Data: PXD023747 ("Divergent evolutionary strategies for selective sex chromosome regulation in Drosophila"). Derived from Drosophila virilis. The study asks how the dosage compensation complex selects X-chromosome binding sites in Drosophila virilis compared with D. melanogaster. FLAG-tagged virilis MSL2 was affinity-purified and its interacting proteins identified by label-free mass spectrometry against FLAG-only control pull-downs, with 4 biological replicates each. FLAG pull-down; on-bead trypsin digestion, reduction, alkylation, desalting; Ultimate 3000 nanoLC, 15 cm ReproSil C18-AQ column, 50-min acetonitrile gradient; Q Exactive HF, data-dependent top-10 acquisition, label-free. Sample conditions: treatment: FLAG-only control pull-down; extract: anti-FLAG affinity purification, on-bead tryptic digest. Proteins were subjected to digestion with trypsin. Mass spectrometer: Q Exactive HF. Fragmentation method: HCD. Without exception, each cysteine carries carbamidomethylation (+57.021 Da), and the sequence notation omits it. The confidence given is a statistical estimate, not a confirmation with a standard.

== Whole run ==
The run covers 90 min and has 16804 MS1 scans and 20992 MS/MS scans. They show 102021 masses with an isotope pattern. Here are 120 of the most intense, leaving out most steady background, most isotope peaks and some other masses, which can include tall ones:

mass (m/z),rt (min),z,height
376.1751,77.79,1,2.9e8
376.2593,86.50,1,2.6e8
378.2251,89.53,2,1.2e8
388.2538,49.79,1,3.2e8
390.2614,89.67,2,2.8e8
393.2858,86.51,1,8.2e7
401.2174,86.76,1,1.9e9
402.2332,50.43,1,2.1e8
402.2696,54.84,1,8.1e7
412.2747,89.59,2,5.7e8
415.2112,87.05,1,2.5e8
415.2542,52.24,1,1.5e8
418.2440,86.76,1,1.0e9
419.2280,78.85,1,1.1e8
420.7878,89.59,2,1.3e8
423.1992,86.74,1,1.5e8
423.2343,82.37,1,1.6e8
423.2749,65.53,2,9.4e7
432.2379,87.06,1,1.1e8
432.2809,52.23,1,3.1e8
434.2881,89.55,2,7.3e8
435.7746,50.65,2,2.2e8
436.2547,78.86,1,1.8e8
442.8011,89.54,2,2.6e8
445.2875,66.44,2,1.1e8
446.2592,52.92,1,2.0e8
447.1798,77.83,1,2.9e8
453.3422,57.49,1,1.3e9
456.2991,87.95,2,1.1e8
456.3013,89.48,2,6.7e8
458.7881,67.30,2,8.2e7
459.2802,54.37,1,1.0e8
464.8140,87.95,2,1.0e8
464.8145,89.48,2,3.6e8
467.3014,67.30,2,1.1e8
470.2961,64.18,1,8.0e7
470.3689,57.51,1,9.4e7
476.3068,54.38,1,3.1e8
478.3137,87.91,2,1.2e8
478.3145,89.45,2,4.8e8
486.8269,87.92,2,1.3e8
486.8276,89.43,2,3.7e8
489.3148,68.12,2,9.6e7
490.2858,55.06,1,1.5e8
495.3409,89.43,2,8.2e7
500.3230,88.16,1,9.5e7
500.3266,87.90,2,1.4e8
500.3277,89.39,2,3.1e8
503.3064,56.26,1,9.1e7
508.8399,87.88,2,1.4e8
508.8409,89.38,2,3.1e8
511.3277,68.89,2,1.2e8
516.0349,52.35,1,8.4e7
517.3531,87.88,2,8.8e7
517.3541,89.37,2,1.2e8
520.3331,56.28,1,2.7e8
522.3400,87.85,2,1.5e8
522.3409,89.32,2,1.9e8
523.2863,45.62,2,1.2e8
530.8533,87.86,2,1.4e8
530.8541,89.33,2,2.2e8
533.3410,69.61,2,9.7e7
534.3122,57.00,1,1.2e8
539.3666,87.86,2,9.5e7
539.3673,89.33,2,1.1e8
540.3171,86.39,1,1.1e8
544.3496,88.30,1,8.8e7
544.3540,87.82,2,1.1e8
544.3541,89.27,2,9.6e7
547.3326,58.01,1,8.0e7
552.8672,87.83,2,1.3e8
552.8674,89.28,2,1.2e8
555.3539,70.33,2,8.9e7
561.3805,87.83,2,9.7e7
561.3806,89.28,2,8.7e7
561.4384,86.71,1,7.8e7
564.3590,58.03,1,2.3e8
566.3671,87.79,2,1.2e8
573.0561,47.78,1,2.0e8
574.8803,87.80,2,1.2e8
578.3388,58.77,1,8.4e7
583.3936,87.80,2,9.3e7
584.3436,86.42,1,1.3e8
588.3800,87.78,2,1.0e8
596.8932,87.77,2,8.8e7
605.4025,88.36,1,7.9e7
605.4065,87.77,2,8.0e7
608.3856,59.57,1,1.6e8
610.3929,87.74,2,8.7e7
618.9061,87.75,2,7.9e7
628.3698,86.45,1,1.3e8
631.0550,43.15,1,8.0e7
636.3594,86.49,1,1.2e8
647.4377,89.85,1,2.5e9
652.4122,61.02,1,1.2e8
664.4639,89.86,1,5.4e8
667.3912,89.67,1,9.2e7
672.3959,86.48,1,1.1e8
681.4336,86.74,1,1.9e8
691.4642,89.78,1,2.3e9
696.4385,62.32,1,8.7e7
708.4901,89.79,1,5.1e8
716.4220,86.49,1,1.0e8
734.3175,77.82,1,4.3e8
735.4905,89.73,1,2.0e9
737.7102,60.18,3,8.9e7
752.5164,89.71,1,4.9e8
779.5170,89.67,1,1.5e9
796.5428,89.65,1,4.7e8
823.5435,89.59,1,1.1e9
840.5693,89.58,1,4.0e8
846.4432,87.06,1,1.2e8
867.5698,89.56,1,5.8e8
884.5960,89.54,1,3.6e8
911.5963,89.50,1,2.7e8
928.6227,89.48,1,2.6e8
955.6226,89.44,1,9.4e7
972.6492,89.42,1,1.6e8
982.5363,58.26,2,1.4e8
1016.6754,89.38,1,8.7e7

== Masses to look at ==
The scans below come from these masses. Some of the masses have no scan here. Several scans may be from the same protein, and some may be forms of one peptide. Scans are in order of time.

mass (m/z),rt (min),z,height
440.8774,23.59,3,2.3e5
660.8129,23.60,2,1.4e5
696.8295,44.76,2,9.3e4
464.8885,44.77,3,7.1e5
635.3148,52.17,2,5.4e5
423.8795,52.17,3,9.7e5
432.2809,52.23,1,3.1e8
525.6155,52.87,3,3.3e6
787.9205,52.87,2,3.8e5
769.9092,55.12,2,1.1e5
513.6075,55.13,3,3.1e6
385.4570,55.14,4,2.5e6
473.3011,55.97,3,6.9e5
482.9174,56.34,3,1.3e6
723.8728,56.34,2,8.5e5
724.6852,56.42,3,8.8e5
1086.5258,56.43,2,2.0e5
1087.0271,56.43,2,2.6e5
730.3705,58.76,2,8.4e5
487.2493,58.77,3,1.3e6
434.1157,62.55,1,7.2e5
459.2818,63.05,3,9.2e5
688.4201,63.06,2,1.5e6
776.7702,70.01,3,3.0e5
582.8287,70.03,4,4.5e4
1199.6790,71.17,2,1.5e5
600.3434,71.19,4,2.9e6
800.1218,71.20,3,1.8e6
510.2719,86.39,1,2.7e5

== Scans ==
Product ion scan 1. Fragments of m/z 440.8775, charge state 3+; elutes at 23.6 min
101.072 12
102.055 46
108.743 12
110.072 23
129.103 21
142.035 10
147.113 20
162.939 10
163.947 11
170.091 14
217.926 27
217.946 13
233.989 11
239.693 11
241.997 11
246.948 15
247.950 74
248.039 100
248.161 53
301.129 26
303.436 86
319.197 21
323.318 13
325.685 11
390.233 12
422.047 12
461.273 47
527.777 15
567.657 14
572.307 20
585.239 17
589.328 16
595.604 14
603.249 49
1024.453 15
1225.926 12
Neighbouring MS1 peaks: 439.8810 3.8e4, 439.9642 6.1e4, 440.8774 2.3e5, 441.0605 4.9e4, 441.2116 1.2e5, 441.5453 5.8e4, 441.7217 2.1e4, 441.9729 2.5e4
Ions assigned: immonium Q 101.072, immonium E 102.055, immonium H 110.072, y1-H2O 129.103, y1 147.113, y2 248.161, b2 301.129, y3 319.197, y4 390.233, y5 461.273, y6-NH3 572.307, b6-H2O 585.239, y6 589.328, b6 603.249
Call: YHGSSAEQAAATK
Confidence in the match: 99%

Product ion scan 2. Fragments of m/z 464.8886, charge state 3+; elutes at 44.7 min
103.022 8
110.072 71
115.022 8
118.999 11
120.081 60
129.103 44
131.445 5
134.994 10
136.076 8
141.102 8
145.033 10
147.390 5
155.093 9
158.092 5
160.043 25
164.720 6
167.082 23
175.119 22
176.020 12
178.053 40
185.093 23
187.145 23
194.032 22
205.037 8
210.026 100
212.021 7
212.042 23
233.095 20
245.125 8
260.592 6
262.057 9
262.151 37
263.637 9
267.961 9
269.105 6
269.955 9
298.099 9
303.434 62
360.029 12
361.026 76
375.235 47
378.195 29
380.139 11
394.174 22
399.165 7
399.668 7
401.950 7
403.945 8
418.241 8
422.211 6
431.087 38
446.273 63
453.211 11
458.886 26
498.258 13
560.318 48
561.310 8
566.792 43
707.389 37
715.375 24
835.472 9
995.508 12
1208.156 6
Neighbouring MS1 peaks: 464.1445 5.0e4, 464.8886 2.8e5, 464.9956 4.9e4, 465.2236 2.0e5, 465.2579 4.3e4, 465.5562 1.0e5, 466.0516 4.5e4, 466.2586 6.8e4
Ions assigned: immonium H 110.072, immonium F 120.081, y1-NH3 158.092, y1 175.119, a2 233.095, y2-NH3 245.125, y2 262.151, y3 375.235, y9^3 378.195, b3-H2O 380.139, y7^2 418.241, y4 446.273, parent-H2O^3 458.886, y8^2 498.258, y5 560.318, y9^2 566.792, y6 707.389, y7 835.472, y8 995.508
Call: EMHCKFNALSR
Confidence in the match: 99%

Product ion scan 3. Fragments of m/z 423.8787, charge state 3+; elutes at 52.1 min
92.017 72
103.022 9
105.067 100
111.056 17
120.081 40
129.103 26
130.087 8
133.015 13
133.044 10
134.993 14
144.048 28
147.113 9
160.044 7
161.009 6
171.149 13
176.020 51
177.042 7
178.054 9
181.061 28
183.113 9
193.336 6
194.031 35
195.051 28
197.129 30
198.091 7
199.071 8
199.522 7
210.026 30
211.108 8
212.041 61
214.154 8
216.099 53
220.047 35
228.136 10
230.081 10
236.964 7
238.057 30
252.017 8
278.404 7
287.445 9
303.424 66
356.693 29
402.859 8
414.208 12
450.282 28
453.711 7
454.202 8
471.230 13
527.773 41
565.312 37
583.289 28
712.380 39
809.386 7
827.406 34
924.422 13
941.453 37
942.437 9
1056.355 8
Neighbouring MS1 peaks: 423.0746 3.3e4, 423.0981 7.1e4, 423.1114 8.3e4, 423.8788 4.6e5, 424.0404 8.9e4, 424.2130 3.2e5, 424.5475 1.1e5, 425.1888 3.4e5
Ions assigned: immonium F 120.081, y1-H2O 129.103, y1-NH3 130.087, y1 147.113, b2-H2O 198.091, b2-NH3 199.071, b2 216.099, y5^2 356.693, y6^2 414.208, y3 450.282, y7^2 471.230, y8^2 527.773, y4 565.312, y9-NH3^2 583.289, y5 712.380, y6 827.406, y7-NH3 924.422, y7 941.453
Call: SQLNDFDRFK
Confidence in the match: 99%

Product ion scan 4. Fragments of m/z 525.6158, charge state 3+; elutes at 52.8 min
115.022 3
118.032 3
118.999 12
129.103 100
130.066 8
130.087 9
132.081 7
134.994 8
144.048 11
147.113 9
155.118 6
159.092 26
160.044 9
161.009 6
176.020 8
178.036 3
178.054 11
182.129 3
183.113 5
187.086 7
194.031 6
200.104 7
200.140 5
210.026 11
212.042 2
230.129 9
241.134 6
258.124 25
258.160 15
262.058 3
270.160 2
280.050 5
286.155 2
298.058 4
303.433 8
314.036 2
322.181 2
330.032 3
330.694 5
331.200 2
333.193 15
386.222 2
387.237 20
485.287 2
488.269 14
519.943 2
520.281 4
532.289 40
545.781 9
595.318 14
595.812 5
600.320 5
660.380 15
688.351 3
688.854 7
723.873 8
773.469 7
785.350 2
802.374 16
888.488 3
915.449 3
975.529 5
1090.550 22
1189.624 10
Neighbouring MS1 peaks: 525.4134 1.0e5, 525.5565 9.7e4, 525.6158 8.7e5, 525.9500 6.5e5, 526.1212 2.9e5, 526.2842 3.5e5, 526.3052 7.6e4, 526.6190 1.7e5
Ions assigned: y1-H2O 129.103, y1-NH3 130.087, y1 147.113, immonium W 159.092, b2-H2O 182.129, b2-NH3 183.113, internal AQ 200.104, b2 200.140, internal AW-CO 230.129, internal AW 258.124, internal WV-CO 258.160, internal WV 286.155, y5-NH3^2 322.181, y5^2 330.694, y2 333.193, b3 386.222, y6^2 387.237, b4 485.287, y8^2 488.269, parent-NH3^3 519.943, parent-NH3^3+i 520.281, y4 532.289, y9^2 545.781, y10^2 595.318, b5 600.320, y5 660.380, y11^2 688.351, y12^2 723.873, y6 773.469, b7-NH3 785.350, b7 802.374, y7 888.488, b8 915.449, y8 975.529, y9 1090.550, y10 1189.624
Call: KAWVDSDLKAQWK
Confidence in the match: 99%

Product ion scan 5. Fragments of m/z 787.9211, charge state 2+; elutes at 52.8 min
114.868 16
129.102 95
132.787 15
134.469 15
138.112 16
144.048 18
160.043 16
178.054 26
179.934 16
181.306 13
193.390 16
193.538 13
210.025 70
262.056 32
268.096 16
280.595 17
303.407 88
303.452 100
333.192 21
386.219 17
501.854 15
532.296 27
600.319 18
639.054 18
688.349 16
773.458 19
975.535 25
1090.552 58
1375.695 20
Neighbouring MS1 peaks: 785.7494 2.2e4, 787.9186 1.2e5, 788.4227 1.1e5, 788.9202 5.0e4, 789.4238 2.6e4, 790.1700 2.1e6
Same neutral mass as scan 4, in a different charge state and at about the same time. Shared peaks include scan 4's b3, b5, y2, y4, y6, y8, y9 and y11^2.
Ions assigned: y1-H2O 129.102, y2 333.192, b3 386.219, y4 532.296, b5 600.319, y11^2 688.349, y6 773.458, y8 975.535, y9 1090.552, y11 1375.695
Call: KAWVDSDLKAQWK
Confidence in the match: 99%

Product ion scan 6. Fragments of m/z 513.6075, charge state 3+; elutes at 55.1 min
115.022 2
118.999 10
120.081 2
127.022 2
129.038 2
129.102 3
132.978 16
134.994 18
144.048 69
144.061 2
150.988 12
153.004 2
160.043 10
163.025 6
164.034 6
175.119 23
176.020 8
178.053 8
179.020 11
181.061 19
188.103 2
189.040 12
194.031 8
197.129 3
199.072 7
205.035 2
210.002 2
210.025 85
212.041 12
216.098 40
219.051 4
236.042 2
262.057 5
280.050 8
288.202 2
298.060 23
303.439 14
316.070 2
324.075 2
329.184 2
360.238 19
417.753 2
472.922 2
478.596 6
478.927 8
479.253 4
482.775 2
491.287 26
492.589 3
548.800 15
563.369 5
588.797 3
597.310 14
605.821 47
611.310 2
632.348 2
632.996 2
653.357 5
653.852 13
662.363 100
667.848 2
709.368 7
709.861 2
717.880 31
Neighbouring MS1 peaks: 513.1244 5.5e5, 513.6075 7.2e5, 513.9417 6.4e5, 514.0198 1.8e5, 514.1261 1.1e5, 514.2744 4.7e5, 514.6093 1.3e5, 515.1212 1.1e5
Relative to scan 3, this peptide measures about 269.19 Da heavier. Recurring here: that scan's b2. Shifted by that mass, divided by the ion's charge: that scan's y5^2 to 491.287 (y7^2 here), y6^2 to 548.800 (y8^2 here), y7^2 to 605.821 (y9^2 here), y8^2 to 662.363 (y10^2 here).
Ions assigned: immonium F 120.081, y1 175.119, a2 188.103, b2-NH3 199.072, b2 216.098, y2 288.202, b3 329.184, y5^2 360.238, y6^2 417.753, y7-NH3^2 482.775, y7^2 491.287, y8^2 548.800, y4 563.369, y9-NH3^2 597.310, y9^2 605.821, y10-H2O^2 653.357, y10-NH3^2 653.852, y10^2 662.363, y11-NH3^2 717.880
Call: SQLNDFDRFKLR
Confidence in the match: 99%

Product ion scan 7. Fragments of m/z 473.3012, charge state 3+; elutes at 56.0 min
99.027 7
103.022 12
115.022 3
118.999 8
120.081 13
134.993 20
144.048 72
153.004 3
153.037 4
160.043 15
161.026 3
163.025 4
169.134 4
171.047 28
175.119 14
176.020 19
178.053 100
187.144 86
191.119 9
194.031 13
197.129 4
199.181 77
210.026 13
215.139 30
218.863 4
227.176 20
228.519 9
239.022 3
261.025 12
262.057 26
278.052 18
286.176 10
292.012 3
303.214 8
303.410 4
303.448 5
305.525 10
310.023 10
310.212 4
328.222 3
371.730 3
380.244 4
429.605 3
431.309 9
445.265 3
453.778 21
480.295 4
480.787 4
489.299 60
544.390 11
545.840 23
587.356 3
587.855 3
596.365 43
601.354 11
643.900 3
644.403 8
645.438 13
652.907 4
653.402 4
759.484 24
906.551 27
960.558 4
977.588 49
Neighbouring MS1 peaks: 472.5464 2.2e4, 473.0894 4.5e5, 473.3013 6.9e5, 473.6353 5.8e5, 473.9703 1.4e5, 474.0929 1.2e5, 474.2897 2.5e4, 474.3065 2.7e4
Ions assigned: immonium F 120.081, y1 175.119, internal LT-CO 187.144, internal LT-H2O 197.129, a2 199.181, internal LT 215.139, b2 227.176, internal TIA 286.176, y2 303.214, b3-H2O 310.212, b3 328.222, y6-NH3^2 371.730, y6^2 380.244, y3 431.309, y7-NH3^2 445.265, y7^2 453.778, y8-H2O^2 480.295, y8-NH3^2 480.787, y8^2 489.299, y4 544.390, y9^2 545.840, y10-H2O^2 587.356, y10-NH3^2 587.855, y10^2 596.365, y11-H2O^2 643.900, y5 645.438, y11^2 652.907, y6 759.484, y7 906.551, y8-NH3 960.558, y8 977.588
Call: LLTIAFNTLKKR
Confidence in the match: 99%

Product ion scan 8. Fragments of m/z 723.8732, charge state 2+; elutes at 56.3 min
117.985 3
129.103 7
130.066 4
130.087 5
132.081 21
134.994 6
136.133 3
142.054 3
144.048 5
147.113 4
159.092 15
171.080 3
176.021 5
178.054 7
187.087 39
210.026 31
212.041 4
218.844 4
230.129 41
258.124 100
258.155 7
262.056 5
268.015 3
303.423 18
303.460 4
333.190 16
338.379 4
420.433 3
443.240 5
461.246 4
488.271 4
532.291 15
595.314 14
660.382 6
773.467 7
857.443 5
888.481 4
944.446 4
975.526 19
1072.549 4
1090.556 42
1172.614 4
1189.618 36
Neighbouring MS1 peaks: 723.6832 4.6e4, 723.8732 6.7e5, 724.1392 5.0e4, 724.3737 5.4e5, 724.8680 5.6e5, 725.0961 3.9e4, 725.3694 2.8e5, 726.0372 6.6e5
Compared with scan 4, the neutral mass is about 128.09 Da lighter. The peaks in common include scan 4's y5, y6, y7, y8, y8^2, y9, y10 and y10^2. Moved by the same mass: scan 4's b3 to 258.124 (b2 here).
Ions assigned: y1-H2O 129.103, y1-NH3 130.087, y1 147.113, immonium W 159.092, a2 230.129, b2 258.124, y2 333.190, y3-H2O 443.240, y3 461.246, y8^2 488.271, y4 532.291, y10^2 595.314, y5 660.382, y6 773.467, y7 888.481, y8 975.526, y9-H2O 1072.549, y9 1090.556, y10-NH3 1172.614, y10 1189.618
Call: AWVDSDLKAQWK
Confidence in the match: 99%

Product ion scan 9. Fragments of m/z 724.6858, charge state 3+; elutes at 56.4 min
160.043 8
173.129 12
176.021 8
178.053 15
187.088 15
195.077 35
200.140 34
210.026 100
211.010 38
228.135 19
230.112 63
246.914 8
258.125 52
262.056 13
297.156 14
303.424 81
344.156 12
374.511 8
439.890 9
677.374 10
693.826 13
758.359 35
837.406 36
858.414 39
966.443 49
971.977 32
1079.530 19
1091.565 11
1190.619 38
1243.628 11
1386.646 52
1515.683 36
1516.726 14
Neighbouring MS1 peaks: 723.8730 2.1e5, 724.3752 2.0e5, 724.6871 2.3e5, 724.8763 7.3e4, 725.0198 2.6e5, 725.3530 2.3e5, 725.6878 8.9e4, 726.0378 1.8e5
Ions assigned: internal NL-CO 200.140, internal NL 228.135, b2 230.112, b3 344.156, y5 677.374, y11^2 693.826, y12^2 758.359, y6 837.406, y14^2 858.414, y7 966.443, y16^2 971.977, y8 1079.530, y11 1386.646, y12 1515.683
Call: TQNLSIEGSYLECNYRPK
Confidence in the match: 99%

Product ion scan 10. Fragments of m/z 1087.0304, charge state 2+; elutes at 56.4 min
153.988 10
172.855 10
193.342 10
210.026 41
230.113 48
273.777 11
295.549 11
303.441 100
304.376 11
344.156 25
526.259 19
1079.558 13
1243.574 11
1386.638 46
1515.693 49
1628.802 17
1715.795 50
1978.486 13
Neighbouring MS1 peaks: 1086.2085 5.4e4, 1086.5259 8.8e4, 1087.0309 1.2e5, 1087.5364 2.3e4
Ions assigned: b2 230.113, b3 344.156, b5-H2O 526.259, y11 1386.638, y12 1515.693, y13 1628.802, y14 1715.795
Call: TQNLSIEGSYLECNYRPK as its M+1 isotope
Confidence in the match: 90%

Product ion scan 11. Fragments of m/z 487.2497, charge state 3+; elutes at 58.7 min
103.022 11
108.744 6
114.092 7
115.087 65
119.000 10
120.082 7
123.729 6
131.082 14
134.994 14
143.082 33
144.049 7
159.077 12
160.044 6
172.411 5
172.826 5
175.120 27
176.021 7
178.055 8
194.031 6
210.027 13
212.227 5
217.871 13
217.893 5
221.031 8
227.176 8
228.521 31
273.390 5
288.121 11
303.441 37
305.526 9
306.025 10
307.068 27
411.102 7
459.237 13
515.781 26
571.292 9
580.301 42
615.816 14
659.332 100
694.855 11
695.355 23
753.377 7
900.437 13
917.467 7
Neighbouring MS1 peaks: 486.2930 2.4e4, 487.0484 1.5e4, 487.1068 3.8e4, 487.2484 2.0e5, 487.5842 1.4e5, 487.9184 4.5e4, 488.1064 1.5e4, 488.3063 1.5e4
Ions assigned: a2 115.087, immonium F 120.082, internal AS-CO 131.082, b2 143.082, internal AS 159.077, y1 175.120, internal SAE 288.121, y6^2 459.237, y7^2 515.781, y8-H2O^2 571.292, y8^2 580.301, y9^2 615.816, y10^2 659.332, y11^2 694.855, y5-NH3 753.377, y6-NH3 900.437, y6 917.467
Call: AASAEIFEFYRR
Confidence in the match: 99%

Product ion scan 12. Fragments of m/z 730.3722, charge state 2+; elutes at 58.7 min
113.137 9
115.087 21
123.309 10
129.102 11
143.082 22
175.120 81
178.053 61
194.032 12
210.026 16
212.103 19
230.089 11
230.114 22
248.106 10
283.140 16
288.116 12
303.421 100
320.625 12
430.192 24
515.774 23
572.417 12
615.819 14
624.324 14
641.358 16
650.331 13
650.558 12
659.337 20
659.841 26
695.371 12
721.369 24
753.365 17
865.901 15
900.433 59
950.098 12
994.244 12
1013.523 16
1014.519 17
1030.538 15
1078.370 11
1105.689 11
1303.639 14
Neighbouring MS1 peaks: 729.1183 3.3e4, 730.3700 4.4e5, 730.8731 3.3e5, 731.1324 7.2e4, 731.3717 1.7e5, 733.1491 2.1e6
The same neutral mass as scan 11, at another charge and at about the same time. Recurring here: that scan's b2, y1, y7^2, y9^2 and y10^2.
Ions assigned: a2 115.087, b2 143.082, y1 175.120, b3-H2O 212.103, b3 230.114, b4-H2O 283.140, b5 430.192, y7^2 515.774, y9^2 615.819, y4-NH3 624.324, y4 641.358, y10-H2O^2 650.331, y10^2 659.337, y10^2+i 659.841, parent-H2O^2 721.369, y5-NH3 753.365, y6-NH3 900.433, y7-NH3 1013.523, y7-NH3+i 1014.519, y7 1030.538
Call: AASAEIFEFYRR
Confidence in the match: 90%

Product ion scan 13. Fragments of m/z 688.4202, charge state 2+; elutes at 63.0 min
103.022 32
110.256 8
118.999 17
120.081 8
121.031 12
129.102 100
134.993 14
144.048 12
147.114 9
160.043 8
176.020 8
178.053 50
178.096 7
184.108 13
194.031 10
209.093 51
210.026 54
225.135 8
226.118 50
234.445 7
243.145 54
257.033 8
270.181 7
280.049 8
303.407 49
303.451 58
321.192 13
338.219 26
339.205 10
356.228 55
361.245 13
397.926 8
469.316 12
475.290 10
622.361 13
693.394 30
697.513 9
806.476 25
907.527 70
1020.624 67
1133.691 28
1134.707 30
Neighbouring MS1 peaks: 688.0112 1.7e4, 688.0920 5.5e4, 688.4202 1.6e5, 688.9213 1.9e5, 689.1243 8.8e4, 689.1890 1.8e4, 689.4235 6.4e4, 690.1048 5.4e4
Ions assigned: immonium F 120.081, y1-H2O 129.102, y1 147.114, b2-H2O 225.135, b2-NH3 226.118, b2 243.145, b3-H2O 338.219, b3-NH3 339.205, b3 356.228, y3 361.245, b4 469.316, y4 475.290, y5 622.361, y6 693.394, y7 806.476, y8 907.527, y9 1020.624, y10 1133.691
Call: NKLLTIAFNTLK
Confidence in the match: 99%

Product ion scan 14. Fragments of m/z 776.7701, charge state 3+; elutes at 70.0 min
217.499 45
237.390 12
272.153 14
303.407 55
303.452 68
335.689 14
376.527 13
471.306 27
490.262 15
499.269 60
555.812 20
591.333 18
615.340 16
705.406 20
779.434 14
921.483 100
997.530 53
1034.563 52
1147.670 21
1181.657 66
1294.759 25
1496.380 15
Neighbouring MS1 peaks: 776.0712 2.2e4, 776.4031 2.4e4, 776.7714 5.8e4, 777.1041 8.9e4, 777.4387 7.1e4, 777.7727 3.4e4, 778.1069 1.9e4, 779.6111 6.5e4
Ions assigned: y4 471.306, b9-H2O^2 490.262, b9^2 499.269, b10^2 555.812, b11^2 591.333, y6 705.406, y8 921.483, b9 997.530, y9 1034.563, b11 1181.657
Call: EAAIRDVLELALLSEAYPRAK
Confidence in the match: 90%

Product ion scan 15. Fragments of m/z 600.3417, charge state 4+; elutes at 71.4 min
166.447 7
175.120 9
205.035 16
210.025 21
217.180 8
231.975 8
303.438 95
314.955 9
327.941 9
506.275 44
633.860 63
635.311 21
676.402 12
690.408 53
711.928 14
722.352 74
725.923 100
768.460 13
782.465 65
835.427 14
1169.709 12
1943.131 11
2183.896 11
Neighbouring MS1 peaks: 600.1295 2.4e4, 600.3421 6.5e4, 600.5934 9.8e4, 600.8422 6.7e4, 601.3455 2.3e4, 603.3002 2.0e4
Ions assigned: y1 175.120, y4 506.275, b11^2 633.860, y5 635.311, b12^2 690.408, y6 722.352, b13^2 725.923, b14^2 782.465, y7 835.427
Call: IREAAIRDVLELALLSEAYPR
Confidence in the match: 90%

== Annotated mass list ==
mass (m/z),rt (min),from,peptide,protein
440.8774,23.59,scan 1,YHGSSAEQAAATK,Exoribonuclease phosphorolytic domain-containing protein (B4LWE8)
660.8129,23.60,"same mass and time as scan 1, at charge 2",YHGSSAEQAAATK,Exoribonuclease phosphorolytic domain-containing protein (B4LWE8)
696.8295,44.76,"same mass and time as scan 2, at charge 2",EMHCKFNALSR,Exoribonuclease phosphorolytic domain-containing protein (B4LWE8)
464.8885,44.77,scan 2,EMHCKFNALSR,Exoribonuclease phosphorolytic domain-containing protein (B4LWE8)
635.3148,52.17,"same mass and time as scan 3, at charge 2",SQLNDFDRFK,RpL14
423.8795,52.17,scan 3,SQLNDFDRFK,RpL14
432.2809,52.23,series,"probably a PEG-type polymer or detergent, in a series with steps of C2H4O",-
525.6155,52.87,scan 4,KAWVDSDLKAQWK,RpL14
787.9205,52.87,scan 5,KAWVDSDLKAQWK,RpL14
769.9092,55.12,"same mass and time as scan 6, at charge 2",SQLNDFDRFKLR,RpL14
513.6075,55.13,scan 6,SQLNDFDRFKLR,RpL14
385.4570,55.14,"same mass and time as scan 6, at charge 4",SQLNDFDRFKLR,RpL14
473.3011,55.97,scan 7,LLTIAFNTLKKR,RpL14
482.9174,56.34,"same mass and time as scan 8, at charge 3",AWVDSDLKAQWK,RpL14
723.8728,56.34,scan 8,AWVDSDLKAQWK,RpL14
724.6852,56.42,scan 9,TQNLSIEGSYLECNYRPK,Exoribonuclease phosphorolytic domain-containing protein (B4LWE8)
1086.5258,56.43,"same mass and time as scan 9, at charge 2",TQNLSIEGSYLECNYRPK,Exoribonuclease phosphorolytic domain-containing protein (B4LWE8)
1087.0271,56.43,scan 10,TQNLSIEGSYLECNYRPK as its M+1 isotope,Exoribonuclease phosphorolytic domain-containing protein (B4LWE8)
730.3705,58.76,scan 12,AASAEIFEFYRR,Exoribonuclease phosphorolytic domain-containing protein (B4LWE8)
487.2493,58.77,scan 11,AASAEIFEFYRR,Exoribonuclease phosphorolytic domain-containing protein (B4LWE8)
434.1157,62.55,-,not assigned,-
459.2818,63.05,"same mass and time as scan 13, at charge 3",NKLLTIAFNTLK,RpL14
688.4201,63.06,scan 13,NKLLTIAFNTLK,RpL14
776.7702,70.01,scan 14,EAAIRDVLELALLSEAYPRAK,Exoribonuclease phosphorolytic domain-containing protein (B4LWE8)
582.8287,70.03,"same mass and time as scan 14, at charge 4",EAAIRDVLELALLSEAYPRAK,Exoribonuclease phosphorolytic domain-containing protein (B4LWE8)
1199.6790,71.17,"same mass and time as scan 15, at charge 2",IREAAIRDVLELALLSEAYPR,Exoribonuclease phosphorolytic domain-containing protein (B4LWE8)
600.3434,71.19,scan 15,IREAAIRDVLELALLSEAYPR,Exoribonuclease phosphorolytic domain-containing protein (B4LWE8)
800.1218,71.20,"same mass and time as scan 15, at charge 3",IREAAIRDVLELALLSEAYPR,Exoribonuclease phosphorolytic domain-containing protein (B4LWE8)
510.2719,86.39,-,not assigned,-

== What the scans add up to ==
- Scans 1, 2, 9, 10, 11, 12, 14 and 15: 6 peptides of Exoribonuclease phosphorolytic domain-containing protein (Dvir\GJ23674, B4LWE8). These scans cover residues 16-26, 52-69, 79-101, 201-212 and 217-229 of its 240 residues.
- Scans 3, 4, 5, 6, 7, 8 and 13: 6 peptides of Large ribosomal subunit protein eL14 (RpL14, Q95ZE8). These scans cover residues 75-87, 102-113 and 120-133 of its 160 residues.